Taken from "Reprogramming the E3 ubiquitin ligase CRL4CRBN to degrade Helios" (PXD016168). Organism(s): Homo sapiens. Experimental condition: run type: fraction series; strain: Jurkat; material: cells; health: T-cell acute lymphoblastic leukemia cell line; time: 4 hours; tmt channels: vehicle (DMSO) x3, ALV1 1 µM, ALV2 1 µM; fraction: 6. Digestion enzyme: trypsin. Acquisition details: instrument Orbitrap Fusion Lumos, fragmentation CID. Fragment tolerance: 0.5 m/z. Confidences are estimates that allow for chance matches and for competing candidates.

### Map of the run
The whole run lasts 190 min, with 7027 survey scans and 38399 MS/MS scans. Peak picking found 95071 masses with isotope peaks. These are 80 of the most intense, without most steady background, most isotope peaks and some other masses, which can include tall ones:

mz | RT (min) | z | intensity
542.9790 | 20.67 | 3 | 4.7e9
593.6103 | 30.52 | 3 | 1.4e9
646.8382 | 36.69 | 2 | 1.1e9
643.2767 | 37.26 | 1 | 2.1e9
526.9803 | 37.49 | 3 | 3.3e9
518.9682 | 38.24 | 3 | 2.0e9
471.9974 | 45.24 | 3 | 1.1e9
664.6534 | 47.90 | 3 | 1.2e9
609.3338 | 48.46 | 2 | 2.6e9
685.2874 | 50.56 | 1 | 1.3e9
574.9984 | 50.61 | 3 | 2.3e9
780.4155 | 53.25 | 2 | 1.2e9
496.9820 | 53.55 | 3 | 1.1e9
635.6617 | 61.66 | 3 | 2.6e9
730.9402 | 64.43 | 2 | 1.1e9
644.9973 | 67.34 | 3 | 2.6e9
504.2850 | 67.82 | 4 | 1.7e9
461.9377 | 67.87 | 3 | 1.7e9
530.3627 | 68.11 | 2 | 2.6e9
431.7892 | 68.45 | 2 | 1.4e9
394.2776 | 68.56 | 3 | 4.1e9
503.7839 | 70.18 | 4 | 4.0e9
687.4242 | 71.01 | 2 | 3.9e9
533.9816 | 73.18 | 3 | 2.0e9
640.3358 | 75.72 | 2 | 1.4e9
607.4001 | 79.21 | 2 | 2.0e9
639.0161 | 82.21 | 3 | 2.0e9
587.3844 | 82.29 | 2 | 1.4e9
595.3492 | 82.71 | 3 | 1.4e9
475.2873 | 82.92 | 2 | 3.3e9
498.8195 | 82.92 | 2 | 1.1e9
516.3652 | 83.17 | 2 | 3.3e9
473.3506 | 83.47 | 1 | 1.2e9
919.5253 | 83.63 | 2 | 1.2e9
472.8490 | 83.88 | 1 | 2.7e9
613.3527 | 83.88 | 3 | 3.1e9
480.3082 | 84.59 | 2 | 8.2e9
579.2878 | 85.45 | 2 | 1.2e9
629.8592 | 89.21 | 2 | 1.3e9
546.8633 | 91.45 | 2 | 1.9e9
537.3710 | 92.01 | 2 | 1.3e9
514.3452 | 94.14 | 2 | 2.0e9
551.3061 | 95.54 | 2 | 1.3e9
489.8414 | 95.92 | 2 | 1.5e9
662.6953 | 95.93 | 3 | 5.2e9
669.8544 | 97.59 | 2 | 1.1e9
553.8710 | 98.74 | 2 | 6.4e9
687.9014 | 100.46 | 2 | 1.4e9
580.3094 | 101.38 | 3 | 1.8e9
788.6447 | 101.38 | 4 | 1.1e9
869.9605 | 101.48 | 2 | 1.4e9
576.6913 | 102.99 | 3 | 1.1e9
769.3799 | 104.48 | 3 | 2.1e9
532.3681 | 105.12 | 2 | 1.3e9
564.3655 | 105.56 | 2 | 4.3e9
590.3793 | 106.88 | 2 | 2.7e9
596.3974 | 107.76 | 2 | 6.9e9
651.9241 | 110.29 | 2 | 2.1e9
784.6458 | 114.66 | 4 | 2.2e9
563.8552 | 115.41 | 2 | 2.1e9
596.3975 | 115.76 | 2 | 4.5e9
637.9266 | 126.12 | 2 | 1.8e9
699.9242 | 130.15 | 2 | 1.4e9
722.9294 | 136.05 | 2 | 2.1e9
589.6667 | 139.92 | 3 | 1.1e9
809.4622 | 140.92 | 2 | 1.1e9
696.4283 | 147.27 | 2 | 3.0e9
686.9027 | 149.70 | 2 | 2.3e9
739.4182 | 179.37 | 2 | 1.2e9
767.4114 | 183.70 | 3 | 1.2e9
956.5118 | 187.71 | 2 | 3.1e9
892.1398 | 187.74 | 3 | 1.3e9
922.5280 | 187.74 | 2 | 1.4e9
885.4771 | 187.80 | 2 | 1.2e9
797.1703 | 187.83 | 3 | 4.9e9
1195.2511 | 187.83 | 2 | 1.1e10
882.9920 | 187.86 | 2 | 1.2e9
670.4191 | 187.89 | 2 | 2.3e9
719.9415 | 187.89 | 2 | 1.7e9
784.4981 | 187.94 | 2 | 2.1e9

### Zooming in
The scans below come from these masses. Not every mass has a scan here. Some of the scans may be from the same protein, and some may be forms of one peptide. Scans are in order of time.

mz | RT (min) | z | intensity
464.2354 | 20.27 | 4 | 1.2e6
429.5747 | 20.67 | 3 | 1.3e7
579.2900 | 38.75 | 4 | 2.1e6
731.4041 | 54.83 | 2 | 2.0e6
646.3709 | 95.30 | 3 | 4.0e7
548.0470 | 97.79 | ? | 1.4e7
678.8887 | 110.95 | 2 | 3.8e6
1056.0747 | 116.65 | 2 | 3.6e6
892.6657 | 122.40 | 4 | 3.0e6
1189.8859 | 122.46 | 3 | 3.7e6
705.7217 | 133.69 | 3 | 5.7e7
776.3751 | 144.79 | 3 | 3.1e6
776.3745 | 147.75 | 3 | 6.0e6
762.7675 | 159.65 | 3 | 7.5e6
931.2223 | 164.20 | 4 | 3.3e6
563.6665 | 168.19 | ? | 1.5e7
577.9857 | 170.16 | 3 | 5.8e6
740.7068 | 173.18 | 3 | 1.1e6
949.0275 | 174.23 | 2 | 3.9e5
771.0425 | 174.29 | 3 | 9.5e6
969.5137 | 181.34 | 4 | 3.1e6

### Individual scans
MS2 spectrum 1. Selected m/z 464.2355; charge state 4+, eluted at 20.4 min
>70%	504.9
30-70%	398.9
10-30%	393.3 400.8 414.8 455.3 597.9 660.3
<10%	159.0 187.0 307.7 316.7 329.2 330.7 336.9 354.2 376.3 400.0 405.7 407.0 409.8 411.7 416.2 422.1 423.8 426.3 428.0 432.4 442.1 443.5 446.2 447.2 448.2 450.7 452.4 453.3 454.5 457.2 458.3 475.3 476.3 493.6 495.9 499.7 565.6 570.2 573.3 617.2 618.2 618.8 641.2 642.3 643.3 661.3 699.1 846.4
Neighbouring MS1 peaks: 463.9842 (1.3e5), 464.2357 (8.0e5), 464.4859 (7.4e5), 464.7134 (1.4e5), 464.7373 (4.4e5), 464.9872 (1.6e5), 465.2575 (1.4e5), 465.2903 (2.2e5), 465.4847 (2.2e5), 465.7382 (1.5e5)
Likeliest peptide: (+229.16)-VEN(+0.98)SWGEDHGHK(+229.16)
ID confidence: confident
Source protein: Bleomycin hydrolase (BLMH, Q13867)
Identified fragments: 376.3 y1 +K(+229.16); 354.2 y4^2+ +HGH; 411.7 y5^2+ +D; 476.3 y6^2+ +E; 504.9 y7^2+ +G; 597.9 y8^2+ +W; 398.9 y8^3+; 458.3 b2 +(+229.16)-VE; 573.3 b3 +N(+0.98); 660.3 b4 +S; 452.4 b6^2+ +WG; 642.3 b4-H2O; 393.3 y8-H2O^3+ or y8-NH3^3+; 159.0 imm(W); 643.3 b4-H2O M+1; 661.3 b4 M+1

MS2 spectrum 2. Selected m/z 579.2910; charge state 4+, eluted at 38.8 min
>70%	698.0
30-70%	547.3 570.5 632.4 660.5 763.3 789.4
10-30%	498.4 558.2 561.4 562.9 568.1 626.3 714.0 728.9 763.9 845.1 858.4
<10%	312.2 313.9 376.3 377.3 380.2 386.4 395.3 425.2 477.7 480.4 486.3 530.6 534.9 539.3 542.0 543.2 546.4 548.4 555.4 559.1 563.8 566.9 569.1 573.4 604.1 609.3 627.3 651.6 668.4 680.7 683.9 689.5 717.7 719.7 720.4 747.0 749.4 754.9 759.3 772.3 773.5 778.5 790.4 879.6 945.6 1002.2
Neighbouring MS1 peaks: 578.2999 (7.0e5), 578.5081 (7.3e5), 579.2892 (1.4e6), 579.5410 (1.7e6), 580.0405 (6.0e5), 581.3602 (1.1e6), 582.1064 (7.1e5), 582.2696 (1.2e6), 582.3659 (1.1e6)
Likeliest peptide: (+229.16)-GVTSNAVHPGNMMYSNIHR
ID confidence: confident
Source protein: WW domain-containing oxidoreductase (WWOX, Q9NZC7)
Identified fragments: 312.2 y2 +HR; 425.2 y3 +I; 539.3 y4 +N; 626.3 y5 +S; 789.4 y6 +Y; 395.3 y6^2+; 660.5 y11^2+; 728.9 y12^2+ +H; 486.3 y12^3+; 778.5 y13^2+ +V; 759.3 b6; 858.4 b7 +V; 498.4 b8^2+ +H; 547.3 b9^2+ +P; 632.4 b11^2+ +GN; 698.0 b12^2+ +M; 763.3 b13^2+ +M; 845.1 b14^2+ +Y; 945.6 b16^2+ +SN; 714.0 b18^3+ +IH; 772.3 y6-NH3; 627.3 y5 M+1; 773.5 y6-NH3 M+1; 790.4 y6 M+1

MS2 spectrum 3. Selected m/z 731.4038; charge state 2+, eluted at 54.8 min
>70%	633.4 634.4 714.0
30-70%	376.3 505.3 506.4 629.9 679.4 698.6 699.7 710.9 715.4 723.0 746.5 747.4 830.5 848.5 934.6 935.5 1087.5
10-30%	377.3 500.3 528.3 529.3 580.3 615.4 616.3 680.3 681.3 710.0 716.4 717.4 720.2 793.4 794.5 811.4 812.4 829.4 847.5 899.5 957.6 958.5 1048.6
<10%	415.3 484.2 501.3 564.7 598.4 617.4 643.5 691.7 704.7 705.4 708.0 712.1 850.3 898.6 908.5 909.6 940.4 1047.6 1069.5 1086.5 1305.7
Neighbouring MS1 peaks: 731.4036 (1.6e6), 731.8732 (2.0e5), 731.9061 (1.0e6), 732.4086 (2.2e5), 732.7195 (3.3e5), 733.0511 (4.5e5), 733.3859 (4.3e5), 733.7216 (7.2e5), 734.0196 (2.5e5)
Likeliest peptide: LADDLSTLQEK(+229.16)
ID confidence: confident
Source protein: Nuclear mitotic apparatus protein 1 (NUMA1, Q14980)
Identified fragments: 376.3 y1 +K(+229.16); 505.3 y2 +E; 633.4 y3 +Q; 746.5 y4 +L; 847.5 y5 +T; 934.6 y6 +S; 1047.6 y7 +L; 415.3 b4; 528.3 b5 +L; 716.4 b7 +ST; 829.4 b8 +L; 957.6 b9 +Q; 1086.5 b10 +E; 616.3 y3-NH3; 598.4 b6-NH3; 811.4 b8-H2O; 940.4 b9-NH3; 1069.5 b10-NH3; 500.3 a5; 615.4 b6 or y3-H2O; 377.3 y1 M+1; 617.4 y3-NH3 M+1

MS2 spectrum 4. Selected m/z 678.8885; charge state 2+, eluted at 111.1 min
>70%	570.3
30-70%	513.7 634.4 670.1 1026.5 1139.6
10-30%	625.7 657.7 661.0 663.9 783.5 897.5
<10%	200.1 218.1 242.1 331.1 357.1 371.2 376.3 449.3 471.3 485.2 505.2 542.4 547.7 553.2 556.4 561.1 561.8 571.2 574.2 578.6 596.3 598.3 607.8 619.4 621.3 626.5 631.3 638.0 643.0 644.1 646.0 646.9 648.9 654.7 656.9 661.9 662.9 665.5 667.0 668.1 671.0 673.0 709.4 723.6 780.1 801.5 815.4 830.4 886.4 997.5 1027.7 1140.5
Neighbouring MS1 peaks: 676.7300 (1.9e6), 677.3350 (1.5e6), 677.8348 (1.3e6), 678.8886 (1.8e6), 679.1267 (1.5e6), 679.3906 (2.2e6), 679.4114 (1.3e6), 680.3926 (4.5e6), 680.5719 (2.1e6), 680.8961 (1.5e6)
Likeliest peptide: (+229.16)-LQAQLNELQA
ID confidence: confident
Source protein: Nuclear mitotic apparatus protein 1 (NUMA1, Q14980)
Identified fragments: 218.1 y2 +QA; 331.1 y3 +L; 574.2 y5 +NE; 815.4 y7 +QL; 886.4 y8 +A; 471.3 b2 +(+229.16)-LQ; 542.4 b3 +A; 783.5 b5 +QL; 897.5 b6 +N; 1026.5 b7 +E; 1139.6 b8 +L; 200.1 y2-H2O; 670.1 prec-H2O^2+; 1027.7 b7 M+1; 1140.5 b8 M+1

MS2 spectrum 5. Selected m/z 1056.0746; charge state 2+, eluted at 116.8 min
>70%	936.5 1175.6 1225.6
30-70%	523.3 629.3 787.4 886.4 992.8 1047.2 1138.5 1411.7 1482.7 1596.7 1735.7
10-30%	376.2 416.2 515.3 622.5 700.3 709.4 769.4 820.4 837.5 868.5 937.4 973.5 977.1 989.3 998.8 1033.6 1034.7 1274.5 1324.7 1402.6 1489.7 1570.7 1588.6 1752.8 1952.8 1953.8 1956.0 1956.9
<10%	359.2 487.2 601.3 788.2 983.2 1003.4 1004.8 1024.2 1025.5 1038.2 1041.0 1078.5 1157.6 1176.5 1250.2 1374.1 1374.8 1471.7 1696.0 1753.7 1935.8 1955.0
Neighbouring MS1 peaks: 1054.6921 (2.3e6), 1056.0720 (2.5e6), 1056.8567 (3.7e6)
Likeliest peptide: (+229.16)-EGVNASVSSDVQSVFK(+229.16)
ID confidence: confident
Source protein: Splicing factor Cactin (CACTIN, Q8WUQ7)
Identified fragments: 376.2 y1 +K(+229.16); 523.3 y2 +F; 622.5 y3 +V; 709.4 y4 +S; 837.5 y5 +Q; 936.5 y6 +V; 1138.5 y8 +SD; 1225.6 y9 +S; 1324.7 y10 +V; 1411.7 y11 +S; 1482.7 y12 +A; 1596.7 y13 +N; 1696.0 y14 +V; 1752.8 y15 +G; 416.2 b2 +(+229.16)-EG; 515.3 b3 +V; 629.3 b4 +N; 700.3 b5 +A; 787.4 b6 +S; 886.4 b7 +V; 973.5 b8 +S; 1175.6 b10 +SD; 1274.5 b11 +V; 1402.6 b12 +Q; 1489.7 b13 +S; 1588.6 b14 +V; 1735.7 b15 +F; 820.4 y5-NH3; 769.4 b6-H2O; 868.5 b7-H2O; 1157.6 b10-H2O; 1471.7 b13-H2O; 1570.7 b14-H2O; 487.2 a3; 601.3 a4; 1374.8 a12; 359.2 b1 or y1-NH3; 1047.2 prec-H2O^2+; 788.2 b6 M+1; 937.4 y6 M+1; 1176.5 b10 M+1; 1753.7 y15 M+1

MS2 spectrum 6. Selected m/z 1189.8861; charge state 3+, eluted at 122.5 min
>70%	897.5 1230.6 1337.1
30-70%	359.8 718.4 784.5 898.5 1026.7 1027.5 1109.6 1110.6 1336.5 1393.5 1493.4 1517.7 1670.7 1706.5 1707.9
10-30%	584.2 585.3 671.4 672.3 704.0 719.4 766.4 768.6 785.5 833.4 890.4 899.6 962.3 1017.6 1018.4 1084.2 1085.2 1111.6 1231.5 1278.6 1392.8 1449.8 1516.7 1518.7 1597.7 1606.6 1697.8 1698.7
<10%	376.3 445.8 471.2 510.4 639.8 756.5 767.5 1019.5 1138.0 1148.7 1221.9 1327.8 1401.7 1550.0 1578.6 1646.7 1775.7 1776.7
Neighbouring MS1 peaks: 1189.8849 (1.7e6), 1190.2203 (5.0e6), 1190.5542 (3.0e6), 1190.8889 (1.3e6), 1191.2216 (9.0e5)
Likeliest peptide: (+229.16)-PSGLSLLPDYEDEEEEEEEEEGDGERK(+229.16)
ID confidence: confident
Source protein: Zinc finger protein 830 (ZNF830, Q96NB3)
Identified fragments: 376.3 y1 +K(+229.16); 718.4 y4 +GER; 359.8 y4^2+; 833.4 y5 +D; 890.4 y6 +G; 445.8 y6^2+; 1019.5 y7 +E; 510.4 y7^2+; 704.0 y10^2+ +EEE; 768.6 y11^2+ +E; 962.3 y14^2+ +EEE; 1026.7 y15^2+ +E; 1084.2 y16^2+ +D; 1336.5 y20^2+; 1392.8 y21^2+ +L; 471.2 b3 +(+229.16)-PSG; 584.2 b4 +L; 671.4 b5 +S; 784.5 b6 +L; 1109.6 b9 +LPD; 1401.7 b11 +YE; 1516.7 b12 +D; 1517.7 y11-H2O; 1646.7 y12-H2O; 1775.7 y13-H2O; 1278.6 y19-H2O^2+; 1138.0 b18-NH3^2+; 756.5 a6; 766.4 b6-H2O or y17^3+; 897.5 b7 or y13^2+; 672.3 b5 M+1; 719.4 y4 M+1; 785.5 b6 M+1; 1110.6 b9 M+1

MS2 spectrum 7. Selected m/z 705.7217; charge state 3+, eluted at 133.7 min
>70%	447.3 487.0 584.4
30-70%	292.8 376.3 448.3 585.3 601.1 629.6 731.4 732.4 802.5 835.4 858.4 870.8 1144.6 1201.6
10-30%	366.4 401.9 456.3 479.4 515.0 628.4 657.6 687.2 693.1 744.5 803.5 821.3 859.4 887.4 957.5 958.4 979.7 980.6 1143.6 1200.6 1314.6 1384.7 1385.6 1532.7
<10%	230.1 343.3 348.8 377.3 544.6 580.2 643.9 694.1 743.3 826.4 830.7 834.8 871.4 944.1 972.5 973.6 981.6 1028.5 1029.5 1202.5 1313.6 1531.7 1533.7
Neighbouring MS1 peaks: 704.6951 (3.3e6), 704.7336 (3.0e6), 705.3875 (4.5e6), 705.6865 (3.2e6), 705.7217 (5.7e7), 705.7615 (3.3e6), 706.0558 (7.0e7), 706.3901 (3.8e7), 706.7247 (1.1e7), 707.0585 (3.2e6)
Likeliest peptide: (+229.16)-LLGDDDVADGLAFHAK(+229.16)
ID confidence: confident
Source protein: WD repeat-containing protein 62 (WDR62, O43379)
Identified fragments: 376.3 y1 +K(+229.16); 447.3 y2 +A; 584.4 y3 +H; 292.8 y3^2+; 731.4 y4 +F; 366.4 y4^2+; 802.5 y5 +A; 401.9 y5^2+; 972.5 y7 +GL; 487.0 y7^2+; 544.6 y8^2+ +D; 580.2 y9^2+ +A; 629.6 y10^2+ +V; 687.2 y11^2+ +D; 744.5 y12^2+ +D; 830.7 y14^2+ +GD; 887.4 y15^2+ +L; 343.3 b1 +(+229.16)-L; 456.3 b2 +L; 628.4 b4 +GD; 743.3 b5 +D; 858.4 b6 +D; 957.5 b7 +V; 479.4 b7^2+; 1028.5 b8 +A; 515.0 b8^2+; 1143.6 b9 +D; 1200.6 b10 +G; 601.1 b10^2+; 1313.6 b11 +L; 657.6 b11^2+; 1384.7 b12 +A; 693.1 b12^2+; 1531.7 b13 +F; 834.8 b14^2+ +H; 870.8 b15^2+ +A; 377.3 y1 M+1; 448.3 y2 M+1; 585.3 y3 M+1; 973.6 y7 M+1

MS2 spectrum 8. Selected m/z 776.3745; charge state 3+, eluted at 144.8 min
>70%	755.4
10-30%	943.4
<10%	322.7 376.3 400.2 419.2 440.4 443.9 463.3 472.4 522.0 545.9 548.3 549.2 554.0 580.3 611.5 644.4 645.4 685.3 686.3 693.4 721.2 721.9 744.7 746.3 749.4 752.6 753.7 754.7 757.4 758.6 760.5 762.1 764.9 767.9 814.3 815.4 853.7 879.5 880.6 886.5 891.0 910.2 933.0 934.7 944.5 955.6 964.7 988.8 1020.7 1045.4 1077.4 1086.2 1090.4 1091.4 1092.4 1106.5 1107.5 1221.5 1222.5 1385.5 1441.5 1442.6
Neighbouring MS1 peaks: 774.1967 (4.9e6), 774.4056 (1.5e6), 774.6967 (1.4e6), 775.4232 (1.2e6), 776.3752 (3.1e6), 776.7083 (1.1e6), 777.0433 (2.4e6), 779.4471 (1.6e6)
Likeliest peptide: (+229.16)-AVPM(+15.99)IEGYMFEEHEMIR
ID confidence: confident
Source protein: Protein unc-45 homolog A (UNC45A, Q9H3U1)
Identified fragments: 419.2 y3 +MIR; 548.3 y4 +E; 685.3 y5 +H; 814.3 y6 +E; 1090.4 y8 +FE; 545.9 y8^2+; 1221.5 y9 +M; 1441.5 y11 +GY; 721.2 y11^2+; 400.2 b2 +(+229.16)-AV; 644.4 b4 +PM(+15.99); 757.4 b5 +I; 886.5 b6 +E; 1106.5 b8 +GY; 554.0 b8^2+; 943.4 b7 or y7; 549.2 y4 M+1; 645.4 b4 M+1; 686.3 y5 M+1; 815.4 y6 M+1; 1107.5 b8 M+1

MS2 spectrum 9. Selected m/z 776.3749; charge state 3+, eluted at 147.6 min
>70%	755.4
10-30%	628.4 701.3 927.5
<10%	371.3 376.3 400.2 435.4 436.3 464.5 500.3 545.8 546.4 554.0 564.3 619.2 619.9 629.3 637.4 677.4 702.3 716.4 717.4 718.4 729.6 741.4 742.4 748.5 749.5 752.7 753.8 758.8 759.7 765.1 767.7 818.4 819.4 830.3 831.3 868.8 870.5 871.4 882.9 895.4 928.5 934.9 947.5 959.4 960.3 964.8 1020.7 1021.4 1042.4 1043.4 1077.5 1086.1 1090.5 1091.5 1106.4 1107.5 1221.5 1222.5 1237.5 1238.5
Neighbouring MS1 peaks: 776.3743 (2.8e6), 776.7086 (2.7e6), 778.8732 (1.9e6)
Likeliest peptide: (+229.16)-AVPMIEGYMFEEHEM(+15.99)IR
ID confidence: confident
Source protein: Protein unc-45 homolog A (UNC45A, Q9H3U1)
Identified fragments: 564.3 y4; 830.3 y6 +EH; 959.4 y7 +E; 1106.4 y8 +F; 1237.5 y9 +M; 619.2 y9^2+; 400.2 b2 +(+229.16)-AV; 628.4 b4 +PM; 741.4 b5 +I; 870.5 b6 +E; 927.5 b7 +G; 464.5 b7^2+; 1090.5 b8 +Y; 1221.5 b9 +M; 749.5 b11^2+ +FE; 1077.5 b16^2+; 701.3 y5 or y10^2+; 629.3 b4 M+1; 742.4 b5 M+1; 928.5 b7 M+1; 960.3 y7 M+1; 1091.5 b8 M+1; 1238.5 y9 M+1

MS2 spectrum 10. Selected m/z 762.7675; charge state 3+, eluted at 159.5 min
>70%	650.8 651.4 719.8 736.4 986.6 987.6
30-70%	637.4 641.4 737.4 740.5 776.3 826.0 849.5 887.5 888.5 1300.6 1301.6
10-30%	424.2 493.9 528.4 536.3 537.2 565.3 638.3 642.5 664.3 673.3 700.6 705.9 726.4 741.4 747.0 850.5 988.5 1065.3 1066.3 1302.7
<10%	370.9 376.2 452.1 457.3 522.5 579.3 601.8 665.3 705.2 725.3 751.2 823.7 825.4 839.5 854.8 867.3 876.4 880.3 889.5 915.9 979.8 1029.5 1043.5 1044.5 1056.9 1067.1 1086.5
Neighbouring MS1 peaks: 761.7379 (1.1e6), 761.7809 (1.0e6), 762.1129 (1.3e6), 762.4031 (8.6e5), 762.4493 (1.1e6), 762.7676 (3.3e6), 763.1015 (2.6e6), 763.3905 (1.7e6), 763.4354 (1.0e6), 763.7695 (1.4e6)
Likeliest peptide: (+229.16)-NIAIVFVPC(+57.02)GHLVTC(+57.02)K(+229.16)
ID confidence: confident
Source protein: E3 ubiquitin-protein ligase XIAP (XIAP, P98170)
Identified fragments: 376.2 y1 +K(+229.16); 536.3 y2 +C(+57.02); 637.4 y3 +T; 736.4 y4 +V; 849.5 y5 +L; 1043.5 y7 +GH; 522.5 y7^2+; 1300.6 y9 +PC(+57.02); 700.6 y10^2+ +V; 823.7 y12^2+ +VF; 915.9 y14^2+ +AI; 457.3 b2 +(+229.16)-NI; 528.4 b3 +A; 641.4 b4 +I; 740.5 b5 +V; 370.9 b5^2+; 887.5 b6 +F; 719.8 b11^2+; 776.3 b12^2+ +L; 825.4 b13^2+ +V; 876.4 b14^2+ +T; 493.9 y6^2+ or b7^2+; 650.8 y9^2+ or b10^2+; 986.6 b7 or y6; 638.3 y3 M+1; 737.4 y4 M+1; 741.4 b5 M+1; 850.5 y5 M+1

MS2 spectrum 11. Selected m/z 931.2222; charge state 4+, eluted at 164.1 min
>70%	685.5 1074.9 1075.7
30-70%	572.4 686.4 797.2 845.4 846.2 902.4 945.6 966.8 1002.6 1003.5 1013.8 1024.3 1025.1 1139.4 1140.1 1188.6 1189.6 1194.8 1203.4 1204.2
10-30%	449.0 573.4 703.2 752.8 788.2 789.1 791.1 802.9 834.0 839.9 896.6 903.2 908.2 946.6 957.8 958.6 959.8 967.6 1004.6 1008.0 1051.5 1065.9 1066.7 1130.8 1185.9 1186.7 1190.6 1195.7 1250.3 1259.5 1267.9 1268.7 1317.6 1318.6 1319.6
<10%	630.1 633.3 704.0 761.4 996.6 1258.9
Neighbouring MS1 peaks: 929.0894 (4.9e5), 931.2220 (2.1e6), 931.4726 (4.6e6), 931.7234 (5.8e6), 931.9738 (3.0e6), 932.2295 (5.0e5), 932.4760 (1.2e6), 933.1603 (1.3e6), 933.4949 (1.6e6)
Likeliest peptide: (+229.16)-VAGDLPYGWEQETDENGQVFFVDHINK(+229.16)R
ID confidence: confident
Source protein: WW domain-containing oxidoreductase (WWOX, Q9NZC7)
Identified fragments: 896.6 y5; 449.0 y5^2+; 966.8 y14^2+; 1024.3 y15^2+ +D; 1074.9 y16^2+ +T; 1139.4 y17^2+ +E; 1203.4 y18^2+ +Q; 1267.9 y19^2+ +E; 572.4 b4; 685.5 b5 +L; 945.6 b7 +PY; 1002.6 b8 +G; 1188.6 b9 +W; 1317.6 b10 +E; 573.4 b4 M+1; 686.4 b5 M+1; 946.6 b7 M+1; 1003.5 b8 M+1

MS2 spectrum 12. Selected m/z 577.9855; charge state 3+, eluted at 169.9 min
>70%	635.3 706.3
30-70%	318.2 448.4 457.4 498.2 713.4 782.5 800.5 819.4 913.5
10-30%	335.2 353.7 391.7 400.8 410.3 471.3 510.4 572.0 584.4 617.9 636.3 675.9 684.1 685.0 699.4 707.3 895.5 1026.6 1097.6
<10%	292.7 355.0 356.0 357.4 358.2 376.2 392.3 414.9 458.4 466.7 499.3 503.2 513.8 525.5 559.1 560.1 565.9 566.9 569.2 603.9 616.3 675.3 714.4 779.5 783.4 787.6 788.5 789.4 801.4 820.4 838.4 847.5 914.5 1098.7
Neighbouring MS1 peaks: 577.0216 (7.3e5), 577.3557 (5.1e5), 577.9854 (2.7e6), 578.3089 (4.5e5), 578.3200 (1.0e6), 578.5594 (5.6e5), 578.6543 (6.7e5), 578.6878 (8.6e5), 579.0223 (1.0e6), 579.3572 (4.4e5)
Likeliest peptide: (+229.16)-QLLESLLAHYC(+57.02)R
ID confidence: confident
Source protein: GATOR2 complex protein WDR59 (WDR59, Q6PJI9)
Identified fragments: 335.2 y2 +C(+57.02)R; 498.2 y3 +Y; 635.3 y4 +H; 706.3 y5 +A; 353.7 y5^2+; 819.4 y6 +L; 410.3 y6^2+; 466.7 y7^2+ +L; 510.4 y8^2+ +S; 358.2 b1 +(+229.16)-Q; 471.3 b2 +L; 584.4 b3 +L; 713.4 b4 +E; 800.5 b5 +S; 913.5 b6 +L; 457.4 b6^2+; 1026.6 b7 +L; 513.8 b7^2+; 1097.6 b8 +A; 617.9 b9^2+ +H; 699.4 b10^2+ +Y; 779.5 b11^2+ +C(+57.02); 565.9 y9-H2O^2+; 782.5 b5-H2O; 895.5 b6-H2O; 448.4 b6-H2O^2+; 572.0 prec-H2O^3+; 499.3 y3 M+1; 636.3 y4 M+1; 707.3 y5 M+1; 714.4 b4 M+1; 801.4 b5 M+1; 820.4 y6 M+1; 914.5 b6 M+1; 1098.7 b8 M+1

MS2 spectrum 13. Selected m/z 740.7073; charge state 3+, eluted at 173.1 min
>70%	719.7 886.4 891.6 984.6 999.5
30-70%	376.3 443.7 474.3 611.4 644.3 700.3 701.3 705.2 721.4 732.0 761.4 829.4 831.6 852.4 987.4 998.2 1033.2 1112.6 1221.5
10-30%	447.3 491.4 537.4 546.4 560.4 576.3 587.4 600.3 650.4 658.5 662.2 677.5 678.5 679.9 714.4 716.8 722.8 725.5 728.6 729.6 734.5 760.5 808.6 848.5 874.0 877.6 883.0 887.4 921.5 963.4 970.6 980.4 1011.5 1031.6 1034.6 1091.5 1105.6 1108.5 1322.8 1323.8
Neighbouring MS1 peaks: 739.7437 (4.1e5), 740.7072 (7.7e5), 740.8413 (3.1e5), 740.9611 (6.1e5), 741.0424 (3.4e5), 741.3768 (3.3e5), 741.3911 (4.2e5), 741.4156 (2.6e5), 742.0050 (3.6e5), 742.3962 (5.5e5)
Likeliest peptide: (+229.16)-EDLNQGILQQFEHWPH
ID confidence: confident
Source protein: Tudor domain-containing protein 7 (TDRD7, Q8NHU6)
Identified fragments: 576.3 y4; 705.2 y5 +E; 852.4 y6 +F; 980.4 y7 +Q; 1108.5 y8 +Q; 1221.5 y9 +L; 611.4 y9^2+; 760.5 y12^2+ +QGI; 874.0 y14^2+ +LN; 474.3 b2 +(+229.16)-ED; 587.4 b3 +L; 701.3 b4 +N; 829.4 b5 +Q; 886.4 b6 +G; 999.5 b7 +I; 1112.6 b8 +L; 891.6 b13^2+; 984.6 b14^2+ +W; 1033.2 b15^2+ +P; 1091.5 y8-NH3; 887.4 b6 M+1

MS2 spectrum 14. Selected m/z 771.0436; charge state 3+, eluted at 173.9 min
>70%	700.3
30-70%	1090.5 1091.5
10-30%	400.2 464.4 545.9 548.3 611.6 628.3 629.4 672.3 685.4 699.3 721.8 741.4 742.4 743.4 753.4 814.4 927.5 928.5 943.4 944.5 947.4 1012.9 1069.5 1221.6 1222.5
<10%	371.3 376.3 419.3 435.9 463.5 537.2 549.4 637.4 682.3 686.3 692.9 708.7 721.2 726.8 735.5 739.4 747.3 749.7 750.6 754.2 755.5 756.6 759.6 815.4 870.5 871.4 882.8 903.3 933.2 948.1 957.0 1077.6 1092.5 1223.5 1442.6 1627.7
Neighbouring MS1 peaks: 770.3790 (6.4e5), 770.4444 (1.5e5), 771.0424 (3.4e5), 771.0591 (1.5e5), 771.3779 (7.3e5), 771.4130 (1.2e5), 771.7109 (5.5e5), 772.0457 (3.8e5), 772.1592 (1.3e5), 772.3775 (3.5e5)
Compared with scan 8, the neutral mass is about 15.99 Da lighter. Shared peaks include that scan's b2, y3, y4, y5, y6 and y8. Moved by the same mass: that scan's b4 to 628.3, b5 to 741.4, b6 to 870.5.
Likeliest peptide: (+229.16)-AVPMIEGYMFEEHEMIR
ID confidence: confident
Source protein: Protein unc-45 homolog A (UNC45A, Q9H3U1)
Identified fragments: 419.3 y3 +MIR; 548.3 y4 +E; 685.4 y5 +H; 814.4 y6 +E; 943.4 y7 +E; 1090.5 y8 +F; 692.9 y10^2+ +YM; 721.8 y11^2+ +G; 400.2 b2 +(+229.16)-AV; 628.3 b4 +PM; 741.4 b5 +I; 870.5 b6 +E; 435.9 b6^2+; 927.5 b7 +G; 464.4 b7^2+; 1012.9 b15^2+; 545.9 y8^2+ or b8^2+; 611.6 y9^2+ or b9^2+; 947.4 y15-H2O^2+ or b14^2+; 1221.6 y9 or b9; 549.4 y4 M+1; 629.4 b4 M+1; 686.3 y5 M+1; 815.4 y6 M+1; 928.5 b7 M+1; 944.5 y7 M+1; 1091.5 y8 M+1

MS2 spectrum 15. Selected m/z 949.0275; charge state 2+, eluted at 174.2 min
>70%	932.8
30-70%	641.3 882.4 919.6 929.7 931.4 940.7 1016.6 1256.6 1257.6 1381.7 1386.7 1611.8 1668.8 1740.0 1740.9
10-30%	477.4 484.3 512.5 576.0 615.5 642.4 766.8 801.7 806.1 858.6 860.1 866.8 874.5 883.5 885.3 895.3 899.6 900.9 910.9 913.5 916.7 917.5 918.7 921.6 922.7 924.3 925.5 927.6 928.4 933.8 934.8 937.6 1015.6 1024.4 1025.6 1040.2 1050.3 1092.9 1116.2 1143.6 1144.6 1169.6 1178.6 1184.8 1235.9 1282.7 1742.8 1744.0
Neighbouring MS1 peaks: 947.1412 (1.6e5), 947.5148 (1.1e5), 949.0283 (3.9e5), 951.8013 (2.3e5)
Likeliest peptide: (+229.16)-GPGAELQAAGSLVWGVR
ID confidence: probable
Source protein: Signal-induced proliferation-associated protein 1 (SIPA1, Q96FS4)
Identified fragments: 1015.6 y10; 1143.6 y11 +Q; 1256.6 y12 +L; 806.1 y16^2+; 641.3 b5; 882.4 b7 +LQ; 1024.4 b9 +AA; 484.3 a4; 925.5 a8; 883.5 b7 M+1

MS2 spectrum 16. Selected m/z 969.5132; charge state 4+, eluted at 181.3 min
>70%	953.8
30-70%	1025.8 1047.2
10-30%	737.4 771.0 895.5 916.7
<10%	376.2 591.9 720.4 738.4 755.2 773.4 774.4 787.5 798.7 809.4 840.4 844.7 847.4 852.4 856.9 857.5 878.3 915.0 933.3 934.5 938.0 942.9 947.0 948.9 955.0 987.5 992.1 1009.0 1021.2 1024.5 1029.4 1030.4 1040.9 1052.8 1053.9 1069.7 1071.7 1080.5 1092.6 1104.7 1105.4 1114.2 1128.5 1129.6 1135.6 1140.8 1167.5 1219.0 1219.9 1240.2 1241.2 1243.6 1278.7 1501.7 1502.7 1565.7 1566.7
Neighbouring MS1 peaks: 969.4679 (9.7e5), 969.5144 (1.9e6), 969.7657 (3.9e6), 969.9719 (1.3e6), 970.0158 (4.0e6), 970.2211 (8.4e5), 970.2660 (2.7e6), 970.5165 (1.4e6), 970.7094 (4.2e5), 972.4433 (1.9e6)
Likeliest peptide: (+229.16)-LETM(+15.99)PLYLEDDIRPDIK(+229.16)DDIYDPTYK(+229.16)
ID confidence: confident
Source protein: Stearoyl-CoA desaturase (SCD, O00767)
Identified fragments: 737.4 y4; 1128.5 y7 +IYD; 1243.6 y8 +D; 915.0 y11^2+ +IK(+229.16)D; 771.0 y15^3+; 809.4 y16^3+ +D; 1052.8 y22^3+; 1565.7 b11; 916.7 b19^3+; 1047.2 b22^3+ +IYD; 1071.7 b16-H2O^2+; 738.4 y4 M+1; 1129.6 y7 M+1

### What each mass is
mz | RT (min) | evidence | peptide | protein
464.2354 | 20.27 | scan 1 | (+229.16)-VEN(+0.98)SWGEDHGHK(+229.16) | BLMH
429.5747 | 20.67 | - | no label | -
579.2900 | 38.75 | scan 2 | (+229.16)-GVTSNAVHPGNMMYSNIHR | WWOX
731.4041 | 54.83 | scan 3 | LADDLSTLQEK(+229.16) | NUMA1
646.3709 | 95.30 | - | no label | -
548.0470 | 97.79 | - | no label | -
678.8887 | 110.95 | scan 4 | (+229.16)-LQAQLNELQA | NUMA1
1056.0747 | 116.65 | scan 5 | (+229.16)-EGVNASVSSDVQSVFK(+229.16) | CACTIN
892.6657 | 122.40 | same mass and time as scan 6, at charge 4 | (+229.16)-PSGLSLLPDYEDEEEEEEEEEGDGERK(+229.16) | ZNF830
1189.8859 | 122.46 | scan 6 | (+229.16)-PSGLSLLPDYEDEEEEEEEEEGDGERK(+229.16) | ZNF830
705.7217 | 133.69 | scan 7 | (+229.16)-LLGDDDVADGLAFHAK(+229.16) | WDR62
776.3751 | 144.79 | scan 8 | (+229.16)-AVPM(+15.99)IEGYMFEEHEMIR | UNC45A
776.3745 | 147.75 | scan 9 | (+229.16)-AVPMIEGYMFEEHEM(+15.99)IR | UNC45A
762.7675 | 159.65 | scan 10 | (+229.16)-NIAIVFVPC(+57.02)GHLVTC(+57.02)K(+229.16) | XIAP
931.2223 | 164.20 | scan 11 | (+229.16)-VAGDLPYGWEQETDENGQVFFVDHINK(+229.16)R | WWOX
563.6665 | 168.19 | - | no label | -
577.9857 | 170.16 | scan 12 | (+229.16)-QLLESLLAHYC(+57.02)R | WDR59
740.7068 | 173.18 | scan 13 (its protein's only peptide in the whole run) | (+229.16)-EDLNQGILQQFEHWPH | TDRD7 (rests on one peptide)
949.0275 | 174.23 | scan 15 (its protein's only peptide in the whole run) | (+229.16)-GPGAELQAAGSLVWGVR | SIPA1 (rests on one peptide)
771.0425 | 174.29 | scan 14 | (+229.16)-AVPMIEGYMFEEHEMIR | UNC45A
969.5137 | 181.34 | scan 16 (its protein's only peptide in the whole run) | (+229.16)-LETM(+15.99)PLYLEDDIRPDIK(+229.16)DDIYDPTYK(+229.16) | SCD (rests on one peptide)

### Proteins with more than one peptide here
- Scans 2 and 11: 2 peptides of WW domain-containing oxidoreductase (WWOX, Q9NZC7). These scans cover residues 55-82 and 315-333 of its 414 residues.
- Scans 3 and 4: 2 peptides of Nuclear mitotic apparatus protein 1 (NUMA1, Q14980). These scans cover residues 898-908 and 1589-1598 of its 2115 residues.